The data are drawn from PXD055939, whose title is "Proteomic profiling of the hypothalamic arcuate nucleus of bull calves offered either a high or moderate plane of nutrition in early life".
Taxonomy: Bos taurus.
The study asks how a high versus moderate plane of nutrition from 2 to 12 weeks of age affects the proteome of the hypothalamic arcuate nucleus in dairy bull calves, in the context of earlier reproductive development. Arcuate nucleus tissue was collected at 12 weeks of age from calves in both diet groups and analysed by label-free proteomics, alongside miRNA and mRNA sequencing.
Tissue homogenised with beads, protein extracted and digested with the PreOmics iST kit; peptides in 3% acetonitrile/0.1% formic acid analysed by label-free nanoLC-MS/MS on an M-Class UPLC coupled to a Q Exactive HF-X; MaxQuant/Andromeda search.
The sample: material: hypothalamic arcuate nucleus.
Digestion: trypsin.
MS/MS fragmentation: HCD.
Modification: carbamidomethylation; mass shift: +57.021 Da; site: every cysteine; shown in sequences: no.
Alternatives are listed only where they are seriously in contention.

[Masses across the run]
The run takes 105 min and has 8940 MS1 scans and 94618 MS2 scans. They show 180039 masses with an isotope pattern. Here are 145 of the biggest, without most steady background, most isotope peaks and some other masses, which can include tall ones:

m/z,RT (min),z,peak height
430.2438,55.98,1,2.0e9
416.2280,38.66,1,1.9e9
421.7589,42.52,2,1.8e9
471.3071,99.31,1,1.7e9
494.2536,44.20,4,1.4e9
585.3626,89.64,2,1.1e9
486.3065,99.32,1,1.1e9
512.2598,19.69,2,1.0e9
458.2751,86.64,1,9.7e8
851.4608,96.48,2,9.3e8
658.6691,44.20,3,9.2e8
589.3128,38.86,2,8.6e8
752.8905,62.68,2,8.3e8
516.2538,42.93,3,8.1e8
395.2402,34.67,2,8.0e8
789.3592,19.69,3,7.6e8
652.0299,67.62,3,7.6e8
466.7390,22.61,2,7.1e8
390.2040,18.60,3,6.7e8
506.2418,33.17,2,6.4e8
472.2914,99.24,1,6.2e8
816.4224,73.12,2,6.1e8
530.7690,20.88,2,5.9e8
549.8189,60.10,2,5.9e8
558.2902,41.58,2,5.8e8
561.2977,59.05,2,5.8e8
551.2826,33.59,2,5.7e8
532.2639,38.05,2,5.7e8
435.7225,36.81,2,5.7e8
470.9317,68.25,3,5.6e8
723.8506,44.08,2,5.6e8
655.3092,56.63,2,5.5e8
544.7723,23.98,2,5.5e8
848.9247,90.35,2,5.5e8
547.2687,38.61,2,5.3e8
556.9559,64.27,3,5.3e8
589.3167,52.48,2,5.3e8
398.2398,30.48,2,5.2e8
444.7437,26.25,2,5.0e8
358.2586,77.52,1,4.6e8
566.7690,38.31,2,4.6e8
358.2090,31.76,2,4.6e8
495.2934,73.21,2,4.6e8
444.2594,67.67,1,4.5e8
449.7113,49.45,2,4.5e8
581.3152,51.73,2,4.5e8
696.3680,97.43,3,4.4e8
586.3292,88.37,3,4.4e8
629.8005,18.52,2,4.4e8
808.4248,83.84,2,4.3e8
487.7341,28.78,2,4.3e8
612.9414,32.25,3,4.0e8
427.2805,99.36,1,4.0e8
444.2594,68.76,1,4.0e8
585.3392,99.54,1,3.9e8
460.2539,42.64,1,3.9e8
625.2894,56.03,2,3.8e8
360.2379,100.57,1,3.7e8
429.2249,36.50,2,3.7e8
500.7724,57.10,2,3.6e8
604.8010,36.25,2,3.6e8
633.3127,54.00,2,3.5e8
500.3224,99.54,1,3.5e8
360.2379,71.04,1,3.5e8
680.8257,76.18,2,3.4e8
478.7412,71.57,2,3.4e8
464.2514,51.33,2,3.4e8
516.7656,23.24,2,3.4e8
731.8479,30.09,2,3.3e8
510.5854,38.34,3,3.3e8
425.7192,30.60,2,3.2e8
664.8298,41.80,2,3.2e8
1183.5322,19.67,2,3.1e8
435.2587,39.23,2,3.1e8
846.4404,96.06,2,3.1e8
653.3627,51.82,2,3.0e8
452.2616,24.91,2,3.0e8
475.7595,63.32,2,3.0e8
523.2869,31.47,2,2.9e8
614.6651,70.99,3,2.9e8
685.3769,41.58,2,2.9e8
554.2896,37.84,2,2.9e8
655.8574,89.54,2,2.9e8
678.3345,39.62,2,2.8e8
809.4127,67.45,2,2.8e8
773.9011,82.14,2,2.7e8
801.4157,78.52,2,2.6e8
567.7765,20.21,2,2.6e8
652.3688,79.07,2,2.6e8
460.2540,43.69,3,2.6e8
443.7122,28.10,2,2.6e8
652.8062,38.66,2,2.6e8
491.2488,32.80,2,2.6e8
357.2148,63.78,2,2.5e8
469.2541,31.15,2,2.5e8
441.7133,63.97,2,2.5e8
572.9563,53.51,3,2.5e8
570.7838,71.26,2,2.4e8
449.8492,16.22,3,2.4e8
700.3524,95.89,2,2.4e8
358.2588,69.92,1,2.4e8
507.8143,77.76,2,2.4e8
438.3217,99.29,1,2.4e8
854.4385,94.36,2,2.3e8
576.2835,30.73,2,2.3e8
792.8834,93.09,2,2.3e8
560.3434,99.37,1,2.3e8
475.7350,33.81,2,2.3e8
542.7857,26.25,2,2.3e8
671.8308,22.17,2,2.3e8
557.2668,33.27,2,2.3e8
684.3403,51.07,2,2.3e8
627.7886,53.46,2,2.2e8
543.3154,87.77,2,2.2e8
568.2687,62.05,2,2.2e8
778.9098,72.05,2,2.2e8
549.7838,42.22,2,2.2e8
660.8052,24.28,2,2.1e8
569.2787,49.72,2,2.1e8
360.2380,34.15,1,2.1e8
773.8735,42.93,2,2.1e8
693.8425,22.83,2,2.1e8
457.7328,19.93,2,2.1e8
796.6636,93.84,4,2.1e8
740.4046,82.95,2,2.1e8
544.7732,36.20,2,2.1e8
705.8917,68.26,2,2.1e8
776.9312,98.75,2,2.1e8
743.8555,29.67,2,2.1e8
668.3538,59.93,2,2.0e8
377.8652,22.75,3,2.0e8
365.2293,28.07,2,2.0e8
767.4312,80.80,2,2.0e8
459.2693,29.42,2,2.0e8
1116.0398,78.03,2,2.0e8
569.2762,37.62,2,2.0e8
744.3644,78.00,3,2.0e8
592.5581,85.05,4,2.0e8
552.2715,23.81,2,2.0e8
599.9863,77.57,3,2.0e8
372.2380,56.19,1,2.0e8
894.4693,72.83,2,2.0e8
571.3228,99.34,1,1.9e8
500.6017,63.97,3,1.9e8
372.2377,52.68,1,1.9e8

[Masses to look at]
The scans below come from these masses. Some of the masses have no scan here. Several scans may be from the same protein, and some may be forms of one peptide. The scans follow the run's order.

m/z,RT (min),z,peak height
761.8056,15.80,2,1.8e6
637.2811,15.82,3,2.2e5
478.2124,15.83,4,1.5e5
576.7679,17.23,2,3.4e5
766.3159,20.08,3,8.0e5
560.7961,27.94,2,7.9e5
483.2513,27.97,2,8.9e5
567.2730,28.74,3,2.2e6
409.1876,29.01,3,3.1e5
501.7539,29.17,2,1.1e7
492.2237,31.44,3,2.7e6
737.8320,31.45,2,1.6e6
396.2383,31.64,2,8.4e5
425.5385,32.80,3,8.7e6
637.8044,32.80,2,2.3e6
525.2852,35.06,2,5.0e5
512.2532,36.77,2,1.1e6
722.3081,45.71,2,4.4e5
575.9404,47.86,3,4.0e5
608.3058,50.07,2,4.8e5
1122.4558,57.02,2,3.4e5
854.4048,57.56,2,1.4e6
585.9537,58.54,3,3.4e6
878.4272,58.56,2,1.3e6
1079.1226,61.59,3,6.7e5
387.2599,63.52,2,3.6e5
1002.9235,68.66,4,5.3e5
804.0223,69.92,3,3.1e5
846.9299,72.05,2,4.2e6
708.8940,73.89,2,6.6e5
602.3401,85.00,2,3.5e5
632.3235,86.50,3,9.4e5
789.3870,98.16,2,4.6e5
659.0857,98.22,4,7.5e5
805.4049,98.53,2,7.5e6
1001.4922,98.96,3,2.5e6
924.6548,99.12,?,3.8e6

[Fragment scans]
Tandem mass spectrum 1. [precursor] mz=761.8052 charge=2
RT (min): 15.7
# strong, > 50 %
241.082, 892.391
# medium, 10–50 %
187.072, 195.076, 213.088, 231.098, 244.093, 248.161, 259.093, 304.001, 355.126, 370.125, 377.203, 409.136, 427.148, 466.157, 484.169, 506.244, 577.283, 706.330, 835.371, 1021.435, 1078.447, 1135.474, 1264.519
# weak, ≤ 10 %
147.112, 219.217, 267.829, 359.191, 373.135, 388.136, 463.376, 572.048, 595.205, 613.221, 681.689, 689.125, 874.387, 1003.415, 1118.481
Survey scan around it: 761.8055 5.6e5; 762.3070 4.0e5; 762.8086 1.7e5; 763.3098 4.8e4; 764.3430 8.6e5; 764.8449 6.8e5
Peak assignments: y8 (892.391), b2-H2O (241.082), y11 (1135.474), y12 (1264.519), a2 (231.098), y5 (577.283), EG internal (187.072), b2 (259.093), y6 (706.330), y10 (1078.447), EGG internal (244.093), y2 (248.161), b5-H2O (484.169), y9 (1021.435), b4-H2O (427.148), y3 (377.203), y7 (835.371), y4 (506.244), b3-H2O (370.125), y9-H2O (1003.415), y3-H2O (359.191), y1 (147.112), b3 (388.136), y8-H2O (874.387), EEGG internal (373.135)
Putative IDs:
#1 EEEGGEGEEAEETK: 99%
Source protein: Neurofilament light polypeptide (NEFL, P02548)

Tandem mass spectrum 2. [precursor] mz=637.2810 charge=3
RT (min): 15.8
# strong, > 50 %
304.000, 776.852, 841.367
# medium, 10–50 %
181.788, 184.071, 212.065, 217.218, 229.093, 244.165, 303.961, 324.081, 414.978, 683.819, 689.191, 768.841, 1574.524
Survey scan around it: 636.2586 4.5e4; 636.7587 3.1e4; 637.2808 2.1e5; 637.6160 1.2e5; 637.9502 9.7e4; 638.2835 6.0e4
Peak assignments: y13^2+ (776.852), y14^2+ (841.367), y2 (244.165), b2 (229.093), y11^2+ (683.819), b2-NH3 (212.065)
Putative IDs:
#1 NNEGEEQEVRDDNHPK: 90%
Source protein: Golgi integral membrane protein 4 (GOLIM4, E1BAB5)

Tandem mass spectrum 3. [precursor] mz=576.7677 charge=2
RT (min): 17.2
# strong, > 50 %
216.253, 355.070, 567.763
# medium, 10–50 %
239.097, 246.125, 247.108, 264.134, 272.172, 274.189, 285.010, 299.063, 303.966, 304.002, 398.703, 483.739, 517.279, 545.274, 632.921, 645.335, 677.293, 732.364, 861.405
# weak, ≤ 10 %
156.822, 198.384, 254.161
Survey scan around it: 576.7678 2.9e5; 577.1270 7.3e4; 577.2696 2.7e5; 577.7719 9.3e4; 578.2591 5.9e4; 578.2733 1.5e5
Peak assignments: parent-H2O^2+ (567.763), y6 (732.364), y7 (861.405), y4 (517.279), y2 (274.189), y5 (645.335), a2 (264.134)
Putative IDs:
#1 QYESQNEVR: 99%
Source protein: Intraflagellar transport protein 140 homolog (IFT140, E1B860)

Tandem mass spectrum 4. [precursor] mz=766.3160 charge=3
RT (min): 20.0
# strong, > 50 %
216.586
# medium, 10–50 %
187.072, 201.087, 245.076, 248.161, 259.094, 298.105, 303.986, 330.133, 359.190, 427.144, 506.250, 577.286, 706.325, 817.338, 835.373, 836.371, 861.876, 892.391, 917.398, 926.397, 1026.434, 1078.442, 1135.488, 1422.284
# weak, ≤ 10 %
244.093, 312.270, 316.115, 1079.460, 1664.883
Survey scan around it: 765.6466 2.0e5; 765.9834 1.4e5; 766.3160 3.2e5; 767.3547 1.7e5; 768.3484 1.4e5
Peak assignments: y8 (892.391), y6 (706.325), y5 (577.286), DA internal (187.072), y10 (1078.442), b4-H2O (427.144), AE internal (201.087), y7 13C (836.371), b3-H2O (298.105), y4 (506.250), b2 (245.076), y7 (835.373), EE internal (259.094), y11 (1135.488), AEE internal (330.133), y2 (248.161), y3-H2O (359.190), y15-NH3^2+ (817.338), EGG internal (244.093), b3 (316.115)
Putative IDs:
#1 EDAEEAKEEEGGEGEEAEETK picked at isotope +2: 99%
Source protein: Neurofilament light polypeptide (NEFL, P02548)

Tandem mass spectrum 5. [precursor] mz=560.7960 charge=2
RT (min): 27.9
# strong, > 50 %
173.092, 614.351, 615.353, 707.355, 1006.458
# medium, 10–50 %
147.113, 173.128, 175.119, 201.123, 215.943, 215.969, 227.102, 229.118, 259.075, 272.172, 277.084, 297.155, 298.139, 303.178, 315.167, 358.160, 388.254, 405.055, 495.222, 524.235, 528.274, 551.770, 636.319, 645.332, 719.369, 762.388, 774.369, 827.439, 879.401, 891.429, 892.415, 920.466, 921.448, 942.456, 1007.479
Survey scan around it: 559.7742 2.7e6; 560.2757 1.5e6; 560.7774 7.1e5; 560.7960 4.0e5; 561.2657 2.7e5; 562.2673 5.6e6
Peak assignments: y7 (707.355), b2 (201.123), y6 (636.319), y1 (147.113), y9 (920.466), b3-NH3 (298.139), a2 (173.128), b3-H2O (297.155), b3 (315.167)
Putative IDs:
#1 LSNVATSVSN(+0.98)K: 95%
Source protein: Vesicular inhibitory amino acid transporter (SLC32A1, G3N354)

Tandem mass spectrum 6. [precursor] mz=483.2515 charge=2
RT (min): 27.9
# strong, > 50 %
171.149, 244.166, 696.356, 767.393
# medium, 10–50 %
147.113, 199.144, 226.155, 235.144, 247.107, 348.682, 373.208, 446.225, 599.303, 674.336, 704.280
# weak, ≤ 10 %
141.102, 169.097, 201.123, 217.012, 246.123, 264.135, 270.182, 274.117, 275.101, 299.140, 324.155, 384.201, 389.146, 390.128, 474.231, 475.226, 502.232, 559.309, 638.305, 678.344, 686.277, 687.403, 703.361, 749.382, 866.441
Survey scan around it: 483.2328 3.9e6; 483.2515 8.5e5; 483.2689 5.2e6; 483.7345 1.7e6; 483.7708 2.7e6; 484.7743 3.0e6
Peak assignments: y1 (147.113), a2 (235.144), y7 (866.441), y6 (703.361)
Putative IDs:
#1 VYEANLEK: 90%
Source protein: Arf-GAP with coiled-coil, ANK repeat and PH domain-containing protein (ACAP2, A0AAA9TC46)
Apparently also in the isolation window: VVAPPEPEK [z=2] - b2 (199.144), b3 (270.182), y3 (373.208), y5 (599.303), y6 (696.356), y7 (767.393)

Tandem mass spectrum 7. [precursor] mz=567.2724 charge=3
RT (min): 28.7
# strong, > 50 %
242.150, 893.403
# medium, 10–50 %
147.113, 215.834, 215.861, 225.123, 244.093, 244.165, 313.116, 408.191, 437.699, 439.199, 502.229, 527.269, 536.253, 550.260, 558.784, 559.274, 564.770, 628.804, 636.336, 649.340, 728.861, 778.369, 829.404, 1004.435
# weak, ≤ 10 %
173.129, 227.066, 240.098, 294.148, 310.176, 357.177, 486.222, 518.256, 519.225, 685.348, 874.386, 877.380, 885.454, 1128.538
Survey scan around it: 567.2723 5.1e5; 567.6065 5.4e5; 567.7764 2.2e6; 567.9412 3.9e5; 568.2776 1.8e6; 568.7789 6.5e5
Peak assignments: LGA internal (242.150), y13^2+ (628.804), b2 (244.093), y15^2+ (728.861), y2 (244.165), y11^2+ (564.770), y1 (147.113), b3-H2O (313.116), y14^2+ (685.348), b2-NH3 (227.066), y8 (885.454), y11 (1128.538)
Putative IDs:
#1 DQSLGAGGEFGGHDKPK: 90%
Source protein: Vesicular inhibitory amino acid transporter (SLC32A1, G3N354)

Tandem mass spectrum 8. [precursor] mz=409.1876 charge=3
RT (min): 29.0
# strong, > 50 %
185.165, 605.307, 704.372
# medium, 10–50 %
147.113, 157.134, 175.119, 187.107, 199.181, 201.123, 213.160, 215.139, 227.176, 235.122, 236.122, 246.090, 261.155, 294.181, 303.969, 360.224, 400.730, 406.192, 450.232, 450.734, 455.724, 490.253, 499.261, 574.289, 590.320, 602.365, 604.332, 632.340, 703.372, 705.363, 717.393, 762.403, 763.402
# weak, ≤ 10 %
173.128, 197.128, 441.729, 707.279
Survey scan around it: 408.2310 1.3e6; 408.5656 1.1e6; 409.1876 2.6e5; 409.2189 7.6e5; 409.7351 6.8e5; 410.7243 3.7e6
Peak assignments: y1 (147.113), y4 (406.192), b5 (707.279)
Putative IDs:
#1 DQHYYLSGDK: 90%
Source protein: Bardet-Biedl syndrome 7 protein homolog (BBS7, F1MB52)

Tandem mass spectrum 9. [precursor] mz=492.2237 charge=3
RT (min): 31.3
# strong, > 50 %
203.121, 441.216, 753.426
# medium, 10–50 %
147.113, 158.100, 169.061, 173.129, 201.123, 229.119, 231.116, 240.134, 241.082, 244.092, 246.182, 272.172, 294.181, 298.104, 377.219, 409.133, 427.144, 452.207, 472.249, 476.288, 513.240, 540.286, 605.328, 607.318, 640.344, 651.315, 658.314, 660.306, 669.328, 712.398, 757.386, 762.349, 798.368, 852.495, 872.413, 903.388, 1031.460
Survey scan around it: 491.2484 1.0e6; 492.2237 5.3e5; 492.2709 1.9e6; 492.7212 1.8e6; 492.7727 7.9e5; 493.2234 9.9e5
Compared with scan 7, this peptide measures about 225.15 Da lighter. The peaks in common include scan 7's b2 and y1. Moved by the same mass, divided by the ion's charge: that scan's y8 to 660.306 (y6 here), y11 to 903.388 (y9 here), y11^2+ to 452.207 (y9^2+ here).
Peak assignments: y1 (147.113), y6 (660.306), b2 (244.092), y5 (513.240), y9 (903.388), y11 (1031.460), y9^2+ (452.207)
Putative IDs:
#1 DQSLGAGGEFGGHDK: 85%
Source protein: Vesicular inhibitory amino acid transporter (SLC32A1, G3N354)
Apparently also in the isolation window: EGEEVM(+15.99)FK [z=2] - y2 (294.181), y3 (441.216), y4 (540.286), y5 (669.328), y6 (798.368)

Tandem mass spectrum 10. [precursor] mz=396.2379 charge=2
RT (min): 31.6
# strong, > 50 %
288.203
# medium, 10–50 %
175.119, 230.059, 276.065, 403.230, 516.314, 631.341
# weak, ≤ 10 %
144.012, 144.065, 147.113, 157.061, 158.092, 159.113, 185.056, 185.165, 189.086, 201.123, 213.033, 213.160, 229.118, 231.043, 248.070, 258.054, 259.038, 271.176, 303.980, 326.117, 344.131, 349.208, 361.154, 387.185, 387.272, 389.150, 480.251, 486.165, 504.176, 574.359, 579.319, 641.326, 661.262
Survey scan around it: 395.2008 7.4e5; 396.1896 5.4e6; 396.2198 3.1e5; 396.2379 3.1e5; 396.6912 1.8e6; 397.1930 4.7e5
Peak assignments: y5 (579.319), a2 (185.165), y1 (147.113), b2 (213.160), y3 (349.208), y4 (480.251)
Putative IDs:
#1 VIVMTTK: 90%
Source protein: Tyrosine-protein phosphatase non-receptor type (PTPN11, A0AAA9ST00)

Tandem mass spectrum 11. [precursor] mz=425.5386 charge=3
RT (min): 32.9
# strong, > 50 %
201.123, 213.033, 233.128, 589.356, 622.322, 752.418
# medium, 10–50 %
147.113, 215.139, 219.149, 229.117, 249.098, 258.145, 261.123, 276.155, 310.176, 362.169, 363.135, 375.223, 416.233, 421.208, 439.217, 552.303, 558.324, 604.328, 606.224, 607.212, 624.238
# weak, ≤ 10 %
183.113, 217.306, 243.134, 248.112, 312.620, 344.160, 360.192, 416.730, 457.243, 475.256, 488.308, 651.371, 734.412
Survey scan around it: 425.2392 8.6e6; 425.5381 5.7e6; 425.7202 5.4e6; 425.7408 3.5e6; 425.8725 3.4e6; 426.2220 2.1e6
Peak assignments: y4 (552.303), y1 (147.113), y2 (310.176), b5-NH3 (607.212), y3-H2O (421.208), b5-H2O (606.224), b5 (624.238), y3 (439.217), b2-NH3 (249.098), y5 (651.371), b5^2+ (312.620), b2-H2O (248.112)
Putative IDs:
#1 QHNEDVLEYK: 99%
Source protein: NADH dehydrogenase [ubiquinone] 1 subunit C1, mitochondrial (NDUFC1, Q02376)

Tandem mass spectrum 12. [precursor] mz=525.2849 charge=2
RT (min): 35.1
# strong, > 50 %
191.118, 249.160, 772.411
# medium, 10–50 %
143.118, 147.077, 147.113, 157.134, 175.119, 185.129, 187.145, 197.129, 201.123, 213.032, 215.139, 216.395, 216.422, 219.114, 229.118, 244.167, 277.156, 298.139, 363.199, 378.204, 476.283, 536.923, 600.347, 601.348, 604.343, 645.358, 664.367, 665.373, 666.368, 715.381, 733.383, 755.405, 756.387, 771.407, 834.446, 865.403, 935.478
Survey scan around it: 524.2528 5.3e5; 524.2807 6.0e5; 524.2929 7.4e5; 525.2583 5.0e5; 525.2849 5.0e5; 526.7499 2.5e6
Peak assignments: a2 (249.160), y6-NH3 (756.387), y1 (147.113), y5 (645.358), b2 (277.156), y6-H2O (755.405), y6-H2O^2+ (378.204)
Putative IDs:
#1 YLQLQQEK: 90%
Source protein: Golgi integral membrane protein 4 (GOLIM4, E1BAB5)
Apparently also in the isolation window: DSLEQISTR [z=2] - y1 (175.119), y3 (363.199), y4 (476.283), y5 (604.343), y6 (733.383)

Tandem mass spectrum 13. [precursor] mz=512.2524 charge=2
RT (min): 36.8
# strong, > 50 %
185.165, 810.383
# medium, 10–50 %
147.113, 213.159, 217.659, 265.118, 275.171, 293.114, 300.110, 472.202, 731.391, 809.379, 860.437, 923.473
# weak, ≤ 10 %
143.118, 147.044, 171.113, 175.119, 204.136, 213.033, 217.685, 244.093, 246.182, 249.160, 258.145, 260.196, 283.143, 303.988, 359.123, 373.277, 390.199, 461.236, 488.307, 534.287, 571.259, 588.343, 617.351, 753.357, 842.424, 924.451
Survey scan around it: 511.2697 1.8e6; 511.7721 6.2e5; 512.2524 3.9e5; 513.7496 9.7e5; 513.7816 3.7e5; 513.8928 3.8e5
Peak assignments: a2 (265.118), y6 (731.391), y7 (860.437), y1 (147.113), NEDL internal (472.202), b2 (293.114), y2 (260.196), y5 (617.351), y7-H2O (842.424), y4 (488.307), y3 (373.277)
Putative IDs:
#1 YENEDLIK: 99%
Source protein: Coiled-coil domain-containing protein 25 (CCDC25, Q3SZX8)

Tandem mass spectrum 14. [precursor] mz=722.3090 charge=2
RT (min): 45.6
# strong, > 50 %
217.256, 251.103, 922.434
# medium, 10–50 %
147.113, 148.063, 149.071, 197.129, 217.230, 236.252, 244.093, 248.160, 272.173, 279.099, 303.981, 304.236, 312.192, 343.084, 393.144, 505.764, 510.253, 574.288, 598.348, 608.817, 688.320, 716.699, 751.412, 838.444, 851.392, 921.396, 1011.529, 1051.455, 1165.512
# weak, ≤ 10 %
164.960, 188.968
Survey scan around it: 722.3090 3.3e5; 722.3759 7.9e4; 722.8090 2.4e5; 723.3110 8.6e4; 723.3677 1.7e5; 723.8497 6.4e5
Peak assignments: a2 (251.103), y7 (922.434), y6 (851.392), y9 (1165.512), NE internal (244.093), y1 (147.113), y8 (1051.455), y5 (688.320), y4 (574.288), y2 (248.160), b2 (279.099), b3 (393.144)
Putative IDs:
#1 DYNEAYNYYTK: 99%
Source protein: DnaJ homolog subfamily C member 7 (DNAJC7, F1N7H0)

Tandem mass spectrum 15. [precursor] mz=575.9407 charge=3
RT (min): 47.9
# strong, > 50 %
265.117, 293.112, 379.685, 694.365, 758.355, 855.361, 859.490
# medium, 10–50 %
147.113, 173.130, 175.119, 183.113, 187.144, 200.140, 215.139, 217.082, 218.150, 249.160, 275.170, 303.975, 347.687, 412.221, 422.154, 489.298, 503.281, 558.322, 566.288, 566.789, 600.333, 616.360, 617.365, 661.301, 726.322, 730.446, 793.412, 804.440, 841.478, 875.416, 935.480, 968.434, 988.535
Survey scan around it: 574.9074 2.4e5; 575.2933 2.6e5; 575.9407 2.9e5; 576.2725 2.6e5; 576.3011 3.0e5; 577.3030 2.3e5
Peak assignments: y7^2+ (379.685), b7 (855.361), y7 (758.355), y6 (661.301), y1 (175.119), b6 (726.322), b8 (968.434)
Putative IDs:
#1 THLCDVEIPGQGPM(+15.99)R: 90%
Source protein: Deaminated glutathione amidase (NIT1, Q32LH4)
Apparently also in the isolation window: YEELQTLAGK [z=2] - y1 (147.113), y3 (275.170), b2 (293.112), b3 (422.154), y5 (489.298), y7 (730.446)

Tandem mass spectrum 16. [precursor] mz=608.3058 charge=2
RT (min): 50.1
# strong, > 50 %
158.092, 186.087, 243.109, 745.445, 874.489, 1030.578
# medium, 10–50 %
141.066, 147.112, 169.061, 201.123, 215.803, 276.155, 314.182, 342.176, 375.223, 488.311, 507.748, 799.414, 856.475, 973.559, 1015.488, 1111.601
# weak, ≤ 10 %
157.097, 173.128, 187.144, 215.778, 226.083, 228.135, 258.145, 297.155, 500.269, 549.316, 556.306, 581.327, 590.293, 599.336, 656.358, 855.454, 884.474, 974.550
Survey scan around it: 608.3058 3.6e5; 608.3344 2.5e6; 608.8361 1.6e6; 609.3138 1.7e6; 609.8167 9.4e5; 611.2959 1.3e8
Peak assignments: y1-NH3 (158.092), y9 (1015.488), b2 (201.123), y7 (799.414), a2 (173.128), y5 (549.316)
Putative IDs:
#1 LSSESYGFVAR: 90%
Source protein: von Willebrand factor (VWF, A0AAA9SUN5)
Apparently also in the isolation window: NAGVEGSLIVEK [z=2] - y1 (147.112), b2 (186.087), b3 (243.109), y2 (276.155), b4 (342.176), y3 (375.223), y4 (488.311), y7 (745.445), y8 (874.489), y9 (973.559), y10 (1030.578)

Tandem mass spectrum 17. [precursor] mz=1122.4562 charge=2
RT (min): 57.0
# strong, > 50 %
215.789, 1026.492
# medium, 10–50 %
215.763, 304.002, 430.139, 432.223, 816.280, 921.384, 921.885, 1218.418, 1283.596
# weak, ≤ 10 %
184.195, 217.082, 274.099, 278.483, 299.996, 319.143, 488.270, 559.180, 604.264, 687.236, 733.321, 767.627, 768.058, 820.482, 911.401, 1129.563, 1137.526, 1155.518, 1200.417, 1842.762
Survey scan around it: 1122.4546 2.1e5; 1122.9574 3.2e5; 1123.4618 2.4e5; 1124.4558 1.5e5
Peak assignments: y9 (1026.492), y17^2+ 13C (921.885), b12 (1218.418), y17^2+ (921.384), PCGD internal (430.139), y12 (1283.596), y3 (432.223), y2 (319.143), y6 (733.321), y10 (1155.518), b2 (217.082), y10-H2O (1137.526), b12-H2O (1200.417), y5 (604.264), PCGDE internal (559.180), b3 (274.099)
Putative IDs:
#1 SEGEPCGDEGAEPPVEGDIHY: 99%
Source protein: Vesicular inhibitory amino acid transporter (SLC32A1, G3N354)

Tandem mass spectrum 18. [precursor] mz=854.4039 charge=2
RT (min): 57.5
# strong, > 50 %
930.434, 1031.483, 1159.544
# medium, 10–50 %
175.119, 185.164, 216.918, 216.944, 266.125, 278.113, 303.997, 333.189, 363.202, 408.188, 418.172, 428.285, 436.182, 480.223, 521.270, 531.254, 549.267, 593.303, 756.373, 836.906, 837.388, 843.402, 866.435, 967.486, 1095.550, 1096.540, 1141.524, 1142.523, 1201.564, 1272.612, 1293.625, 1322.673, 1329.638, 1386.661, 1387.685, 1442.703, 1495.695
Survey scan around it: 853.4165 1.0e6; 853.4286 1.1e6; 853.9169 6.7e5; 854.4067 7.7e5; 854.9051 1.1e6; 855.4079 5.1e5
Peak assignments: y9 (1031.483), y10 (1159.544), y8 (930.434), b5-H2O (418.172), y7 (843.402), y9-CH4SO (967.486), y13 (1386.661), y12 (1329.638), y8-CH4SO (866.435), a6 (521.270), y3 (333.189), y6 (756.373), YGG internal (278.113), b6-H2O (531.254), b6 (549.267), y4 (480.223), y10-NH3 (1142.523), y1 (175.119), y5 (593.303), y10-H2O (1141.524), y11 (1272.612), b5 (436.182), a5 (408.188), y13-CH4SO (1322.673)
Putative IDs:
#1 SAYGGLQTSSYLM(+15.99)SAR: 99%
Source protein: Neurofilament light polypeptide (NEFL, P02548)

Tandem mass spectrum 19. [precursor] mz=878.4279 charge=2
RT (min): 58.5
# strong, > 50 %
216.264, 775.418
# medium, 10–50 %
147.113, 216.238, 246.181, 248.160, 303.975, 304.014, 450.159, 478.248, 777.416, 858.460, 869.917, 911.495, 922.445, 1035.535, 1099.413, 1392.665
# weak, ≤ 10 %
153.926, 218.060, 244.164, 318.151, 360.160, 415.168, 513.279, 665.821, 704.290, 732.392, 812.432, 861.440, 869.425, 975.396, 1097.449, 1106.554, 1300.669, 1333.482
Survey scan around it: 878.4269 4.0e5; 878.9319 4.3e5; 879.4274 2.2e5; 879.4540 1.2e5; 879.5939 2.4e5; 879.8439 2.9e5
Peak assignments: y7 (775.418), y8 (922.445), y2 (248.160), y13 (1392.665), y1 (147.113), y9 (1035.535), y4 (478.248), parent-NH3^2+ (869.917), YGND internal (450.159), y8-CH4SO (858.460), b7-NH3 (704.290), parent-H2O^2+ (869.425)
Putative IDs:
#1 ISYGNDALM(+15.99)PSLTETK: 90%
Source protein: Amyloid-beta A4 protein (APP, A0A3Q1LUG2)

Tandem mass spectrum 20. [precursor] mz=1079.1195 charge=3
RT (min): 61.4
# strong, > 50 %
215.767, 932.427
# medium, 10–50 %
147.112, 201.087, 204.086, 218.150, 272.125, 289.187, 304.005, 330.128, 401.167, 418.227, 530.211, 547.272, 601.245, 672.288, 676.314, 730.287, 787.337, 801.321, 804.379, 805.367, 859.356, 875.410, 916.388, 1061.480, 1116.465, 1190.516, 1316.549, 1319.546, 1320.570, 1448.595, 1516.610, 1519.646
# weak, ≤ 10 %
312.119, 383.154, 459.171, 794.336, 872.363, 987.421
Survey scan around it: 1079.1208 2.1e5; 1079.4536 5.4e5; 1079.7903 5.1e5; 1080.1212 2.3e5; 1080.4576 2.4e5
Peak assignments: y9 (932.427), y10 (1061.480), y12 (1319.546), EA internal (201.087), b10 (1116.465), y11 (1190.516), y8 (875.410), y13 (1448.595), y6 (676.314), EAEA internal (401.167), AEA internal (272.125), b7 (787.337), y14 (1519.646), EEA internal (330.128), b8 (916.388), b14 (1516.610), y3 (289.187), y7 (804.379), y4 (418.227), y5 (547.272), b12 (1316.549), y1 (147.112), y2 (218.150), b9 (987.421), EEA-H2O internal (312.119), b15^2+ (794.336), EEAE internal (459.171)
Putative IDs:
#1 EKEEAEAEAEAEAEAEAEEEEGAQEEEAAK: 99%
Source protein: Neurofilament light polypeptide (NEFL, P02548)

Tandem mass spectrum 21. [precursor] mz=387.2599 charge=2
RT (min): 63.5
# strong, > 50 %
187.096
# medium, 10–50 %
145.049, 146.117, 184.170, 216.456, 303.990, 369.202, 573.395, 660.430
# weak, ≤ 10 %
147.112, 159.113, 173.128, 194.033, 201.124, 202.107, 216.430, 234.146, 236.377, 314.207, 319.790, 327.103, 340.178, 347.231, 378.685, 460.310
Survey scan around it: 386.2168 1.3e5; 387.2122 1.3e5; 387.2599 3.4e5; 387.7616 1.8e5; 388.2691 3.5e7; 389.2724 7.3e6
Peak assignments: y6 (660.430), y5 (573.395), b3 (314.207), a2 (173.128), b2 (201.124), y4 (460.310), y1 (147.112), y2 (234.146), y3 (347.231)
Putative IDs:
#1 ISLLLSK: 90%
#2 LSLLLSK: 5%
#3 LSILLSK: 5%
Mass alone cannot separate the I and L versions.
Source protein: Intraflagellar transport protein 140 homolog (IFT140, E1B860)

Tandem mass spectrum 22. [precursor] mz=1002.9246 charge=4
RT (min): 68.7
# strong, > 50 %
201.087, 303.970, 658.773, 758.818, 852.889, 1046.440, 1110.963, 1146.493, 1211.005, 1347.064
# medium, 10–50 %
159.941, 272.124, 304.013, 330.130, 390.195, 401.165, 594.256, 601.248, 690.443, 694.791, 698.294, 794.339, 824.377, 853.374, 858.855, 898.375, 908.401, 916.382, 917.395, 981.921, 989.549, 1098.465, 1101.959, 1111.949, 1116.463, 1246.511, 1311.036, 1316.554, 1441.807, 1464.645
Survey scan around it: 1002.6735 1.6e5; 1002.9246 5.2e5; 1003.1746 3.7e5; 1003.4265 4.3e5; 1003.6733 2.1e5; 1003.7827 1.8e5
Peak assignments: y21^2+ (1146.493), y20^2+ (1110.963), y16^2+ (852.889), EA internal (201.087), y19^2+ (1046.440), y22^2+ (1211.005), b12^2+ (658.773), b14^2+ (758.818), y17^2+ (917.395), y24^2+ (1311.036), y23^2+ (1246.511), b11^2+ (594.256), y18^2+ (981.921), b15^2+ (794.339), EEA internal (330.130), b8 (916.382), b10 (1116.463), y15^2+ (824.377), AEA internal (272.124), b10-H2O (1098.465), EAEA internal (401.165), b16^2+ (858.855), b12 (1316.554), b8-H2O (898.375), y17-H2O^2+ (908.401), y20-H2O^2+ (1101.959), b6-H2O (698.294)
Putative IDs:
#1 EKEEAEAEAEAEAEAEAEEEEGAQEEEAAKEDAEEAK picked at isotope +1: 90%
Source protein: Neurofilament light polypeptide (NEFL, P02548)

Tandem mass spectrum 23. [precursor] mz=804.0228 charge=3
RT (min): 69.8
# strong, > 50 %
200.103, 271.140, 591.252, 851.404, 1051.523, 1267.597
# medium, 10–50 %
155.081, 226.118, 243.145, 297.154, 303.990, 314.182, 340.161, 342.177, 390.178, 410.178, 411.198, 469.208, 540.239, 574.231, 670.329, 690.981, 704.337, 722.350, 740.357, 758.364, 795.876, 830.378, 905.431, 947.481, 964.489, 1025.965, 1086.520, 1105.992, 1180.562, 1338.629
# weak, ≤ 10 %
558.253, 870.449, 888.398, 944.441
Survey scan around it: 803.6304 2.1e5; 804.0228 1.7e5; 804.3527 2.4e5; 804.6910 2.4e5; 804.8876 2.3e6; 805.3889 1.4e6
Peak assignments: b2 (200.103), y16^2+ (1025.965), y13^2+ (830.378), y15^2+ (944.441)
Putative IDs:
#1 AQCYLDTEQYEEAVRDYEK: 60%
Source protein: DnaJ homolog subfamily C member 7 (DNAJC7, F1N7H0), if the peptide is right
Apparently also in the isolation window: AGAAASESLFISNHAY [z=2] - b4 (271.140), b5 (342.177), y3 (390.178), b7 (558.253), y5 (591.252), y6 (704.337), b9 (758.364), y7 (851.404), b10 (905.431), y8 (964.489), y9 (1051.523), y10 (1180.562), y11 (1267.597), y12 (1338.629)

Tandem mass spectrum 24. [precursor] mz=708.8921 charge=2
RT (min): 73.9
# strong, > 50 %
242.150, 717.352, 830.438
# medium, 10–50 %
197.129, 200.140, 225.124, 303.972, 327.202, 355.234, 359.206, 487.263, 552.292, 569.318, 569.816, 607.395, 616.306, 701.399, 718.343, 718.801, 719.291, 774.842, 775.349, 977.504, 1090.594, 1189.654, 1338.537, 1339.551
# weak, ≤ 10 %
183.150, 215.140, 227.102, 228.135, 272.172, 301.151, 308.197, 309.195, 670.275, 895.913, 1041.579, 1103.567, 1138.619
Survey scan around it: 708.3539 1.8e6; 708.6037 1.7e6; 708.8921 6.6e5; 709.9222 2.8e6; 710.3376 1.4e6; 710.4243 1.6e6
Peak assignments: y8 (830.438), y7 (701.399), y9 (977.504), y10 (1090.594), a2 (200.140), b3 (327.202), y11 (1189.654), b2 (228.135), b3-H2O (309.195)
Putative IDs:
#1 QVVIFEPSGATLR: 90%
Source protein: Intraflagellar transport protein 140 homolog (IFT140, E1B860)

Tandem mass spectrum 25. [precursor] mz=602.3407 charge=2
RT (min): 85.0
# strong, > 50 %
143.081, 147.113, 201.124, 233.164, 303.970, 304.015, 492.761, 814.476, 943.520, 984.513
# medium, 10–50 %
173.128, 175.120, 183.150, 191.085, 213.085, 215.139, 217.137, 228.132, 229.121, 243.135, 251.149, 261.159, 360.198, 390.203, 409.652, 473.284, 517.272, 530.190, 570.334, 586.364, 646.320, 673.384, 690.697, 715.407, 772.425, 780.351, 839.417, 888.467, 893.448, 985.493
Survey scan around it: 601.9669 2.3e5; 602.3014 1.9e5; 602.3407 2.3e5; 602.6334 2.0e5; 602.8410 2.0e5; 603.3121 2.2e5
Peak assignments: a2 (233.164), y8 (943.520), y7 (814.476), y6 (715.407), b2 (261.159), y3 (360.198), y4 (473.284), y1 (175.120), b3 (390.203), y5 (586.364)
Putative IDs:
#1 FLEVELLGQR: 99%
Source protein: SWI/SNF related, matrix associated, actin dependent regulator of chromatin, subfamily a, member 1 (SMARCA1, A0AAA9T5D6)

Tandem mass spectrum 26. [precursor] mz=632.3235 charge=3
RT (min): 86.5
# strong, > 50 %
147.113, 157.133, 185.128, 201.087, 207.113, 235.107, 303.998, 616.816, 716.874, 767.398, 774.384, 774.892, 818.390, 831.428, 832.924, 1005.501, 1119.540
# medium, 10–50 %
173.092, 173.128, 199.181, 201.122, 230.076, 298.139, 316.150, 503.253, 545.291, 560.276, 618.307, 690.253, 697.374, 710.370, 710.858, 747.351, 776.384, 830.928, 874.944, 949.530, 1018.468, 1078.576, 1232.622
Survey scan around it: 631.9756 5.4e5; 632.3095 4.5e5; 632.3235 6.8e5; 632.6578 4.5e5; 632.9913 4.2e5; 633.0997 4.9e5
Peak assignments: a2 (207.113), y8 (1005.501), y12^2+ (716.874), y13^2+ 13C (774.892), y9 (1119.540), b2 (235.107), y10^2+ (616.816), y13^2+ (774.384), y14^2+ 13C (831.428), y1 (147.113), y14^2+ (830.928), y10 (1232.622), SLD internal (316.150), y8^2+ (503.253), y9^2+ (560.276), SLD-H2O internal (298.139), y6-NH3 (776.384)
Putative IDs:
#1 FSLDTVINPDDRVFEK: 90%
Source protein: Iron-sulfur cluster assembly 2 homolog, mitochondrial (ISCA2, Q2TBG7)

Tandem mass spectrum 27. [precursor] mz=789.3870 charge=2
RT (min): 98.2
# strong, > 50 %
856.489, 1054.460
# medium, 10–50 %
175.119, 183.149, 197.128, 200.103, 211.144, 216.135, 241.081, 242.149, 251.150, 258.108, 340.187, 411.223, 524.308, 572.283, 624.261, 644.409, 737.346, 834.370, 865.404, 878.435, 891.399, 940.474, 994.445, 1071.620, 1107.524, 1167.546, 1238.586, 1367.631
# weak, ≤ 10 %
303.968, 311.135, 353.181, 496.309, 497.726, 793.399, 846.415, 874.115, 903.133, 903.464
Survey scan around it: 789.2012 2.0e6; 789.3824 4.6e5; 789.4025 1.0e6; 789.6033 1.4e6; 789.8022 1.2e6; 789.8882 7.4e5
Peak assignments: nothing assigned
Putative IDs: unidentified

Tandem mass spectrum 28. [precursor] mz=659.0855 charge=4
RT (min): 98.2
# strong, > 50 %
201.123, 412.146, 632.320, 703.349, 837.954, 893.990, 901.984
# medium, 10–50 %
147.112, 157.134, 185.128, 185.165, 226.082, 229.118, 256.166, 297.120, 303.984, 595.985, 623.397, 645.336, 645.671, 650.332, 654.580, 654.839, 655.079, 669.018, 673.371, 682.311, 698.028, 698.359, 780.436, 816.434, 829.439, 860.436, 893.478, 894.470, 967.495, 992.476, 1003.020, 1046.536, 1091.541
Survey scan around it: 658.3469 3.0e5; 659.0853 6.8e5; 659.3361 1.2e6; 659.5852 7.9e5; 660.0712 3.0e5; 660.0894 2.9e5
Peak assignments: y14^2+ (837.954), y15^2+ (901.984), IS internal (201.123), b4-NH3 (412.146), y18^3+ 13C (698.359), y15-NH3^2+ (893.478), y18^2+ (1046.536), y13^2+ (780.436), parent-NH3^4+ (654.839), b7-H2O (682.311), y17^2+ (1003.020), y16^3+ 13C (645.671), y11^2+ (673.371), y16^2+ (967.495), DI internal (229.118), y18^3+ (698.028), parent-H2O^4+ (654.580), y1 (147.112), b2-NH3 (226.082), y14-NH3^2+ (829.439), b3-NH3 (297.120), y16^3+ (645.336), y17^3+ (669.018)
Putative IDs:
#1 QNADISAMQDTINKLENELRTTK: 90%
Source protein: Neurofilament light polypeptide (NEFL, P02548)

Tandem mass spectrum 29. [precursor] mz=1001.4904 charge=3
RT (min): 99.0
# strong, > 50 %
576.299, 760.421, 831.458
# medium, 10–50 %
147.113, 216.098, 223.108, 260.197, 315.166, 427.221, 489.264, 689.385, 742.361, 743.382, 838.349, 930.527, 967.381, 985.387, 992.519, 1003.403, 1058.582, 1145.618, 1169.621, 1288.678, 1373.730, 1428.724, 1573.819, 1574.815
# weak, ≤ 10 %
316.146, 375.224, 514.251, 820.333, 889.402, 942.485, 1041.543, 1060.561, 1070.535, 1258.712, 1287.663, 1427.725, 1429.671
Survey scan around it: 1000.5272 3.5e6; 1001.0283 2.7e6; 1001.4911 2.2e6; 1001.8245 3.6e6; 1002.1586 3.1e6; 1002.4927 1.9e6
Peak assignments: y8 (831.458), y5 (576.299), y7 (760.421), y9 (930.527), y11 (1145.618), b10 (1003.403), y6 (689.385), b10-H2O (985.387), y2 (260.197), y10 (1058.582), y4 (489.264), y13 (1373.730), SQV internal (315.166), PSLE internal (427.221), SQ internal (216.098), a2 (223.108), y1 (147.113), PSLES internal (514.251), y3 (375.224), y12 (1258.712)
Putative IDs:
#1 SYSSSSGSLM(+15.99)PSLESLDLSQVAAISNDLK: 99%
Source protein: Neurofilament light polypeptide (NEFL, P02548)

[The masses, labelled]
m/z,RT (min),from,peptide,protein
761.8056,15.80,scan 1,EEEGGEGEEAEETK,NEFL
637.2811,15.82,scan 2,NNEGEEQEVRDDNHPK,GOLIM4
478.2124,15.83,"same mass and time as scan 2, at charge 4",NNEGEEQEVRDDNHPK,GOLIM4
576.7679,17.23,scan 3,QYESQNEVR,IFT140
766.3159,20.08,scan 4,EDAEEAKEEEGGEGEEAEETK picked at isotope +2,NEFL
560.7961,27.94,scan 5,LSNVATSVSN(+0.98)K,SLC32A1
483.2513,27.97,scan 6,VYEANLEK,ACAP2
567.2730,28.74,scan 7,DQSLGAGGEFGGHDKPK,SLC32A1
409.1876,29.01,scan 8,DQHYYLSGDK,BBS7
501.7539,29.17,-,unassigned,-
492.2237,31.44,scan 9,DQSLGAGGEFGGHDK,SLC32A1
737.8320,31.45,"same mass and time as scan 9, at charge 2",DQSLGAGGEFGGHDK,SLC32A1
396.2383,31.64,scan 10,VIVMTTK,PTPN11
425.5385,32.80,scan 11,QHNEDVLEYK,NDUFC1
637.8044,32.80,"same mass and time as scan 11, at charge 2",QHNEDVLEYK,NDUFC1
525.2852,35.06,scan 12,YLQLQQEK,GOLIM4
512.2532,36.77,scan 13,YENEDLIK,CCDC25
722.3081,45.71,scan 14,DYNEAYNYYTK,DNAJC7
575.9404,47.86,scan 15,THLCDVEIPGQGPM(+15.99)R,NIT1
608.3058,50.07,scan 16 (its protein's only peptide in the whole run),LSSESYGFVAR,VWF (rests on one peptide)
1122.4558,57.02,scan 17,SEGEPCGDEGAEPPVEGDIHY,SLC32A1
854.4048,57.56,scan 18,SAYGGLQTSSYLM(+15.99)SAR,NEFL
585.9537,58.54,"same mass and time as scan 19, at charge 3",ISYGNDALM(+15.99)PSLTETK,APP
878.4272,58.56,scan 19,ISYGNDALM(+15.99)PSLTETK,APP
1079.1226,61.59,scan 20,EKEEAEAEAEAEAEAEAEEEEGAQEEEAAK,NEFL
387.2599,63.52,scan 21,ISLLLSK,IFT140
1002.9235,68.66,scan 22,EKEEAEAEAEAEAEAEAEEEEGAQEEEAAKEDAEEAK picked at isotope +1,NEFL
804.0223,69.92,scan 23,AQCYLDTEQYEEAVRDYEK (uncertain),"DNAJC7, if the peptide is right"
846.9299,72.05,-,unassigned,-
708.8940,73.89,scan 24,QVVIFEPSGATLR,IFT140
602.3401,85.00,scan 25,FLEVELLGQR,SMARCA1
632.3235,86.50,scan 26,FSLDTVINPDDRVFEK,ISCA2
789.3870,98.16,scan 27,unassigned,-
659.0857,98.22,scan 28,QNADISAMQDTINKLENELRTTK,NEFL
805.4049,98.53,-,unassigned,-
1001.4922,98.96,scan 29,SYSSSSGSLM(+15.99)PSLESLDLSQVAAISNDLK,NEFL
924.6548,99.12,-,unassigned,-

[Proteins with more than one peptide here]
- Scans 1, 4, 18, 20, 22, 28 and 29: 7 peptides of Neurofilament light polypeptide (NEFL, P02548). These scans cover residues 56-84, 341-363, 423-438 and 483-533 of its 555 residues.
- Scans 2 and 12: 2 peptides of Golgi integral membrane protein 4 (GOLIM4, E1BAB5). These scans cover residues 157-164 and 651-666 of its 695 residues.
- Scans 3, 21 and 24: 3 peptides of Intraflagellar transport protein 140 homolog (IFT140, E1B860). These scans cover residues 463-475, 584-590 and 1014-1022 of its 1457 residues.
- Scans 5, 7, 9 and 17: 4 peptides of Vesicular inhibitory amino acid transporter (SLC32A1, G3N354). These scans cover residues 9-19, 65-85 and 100-116 of its 526 residues.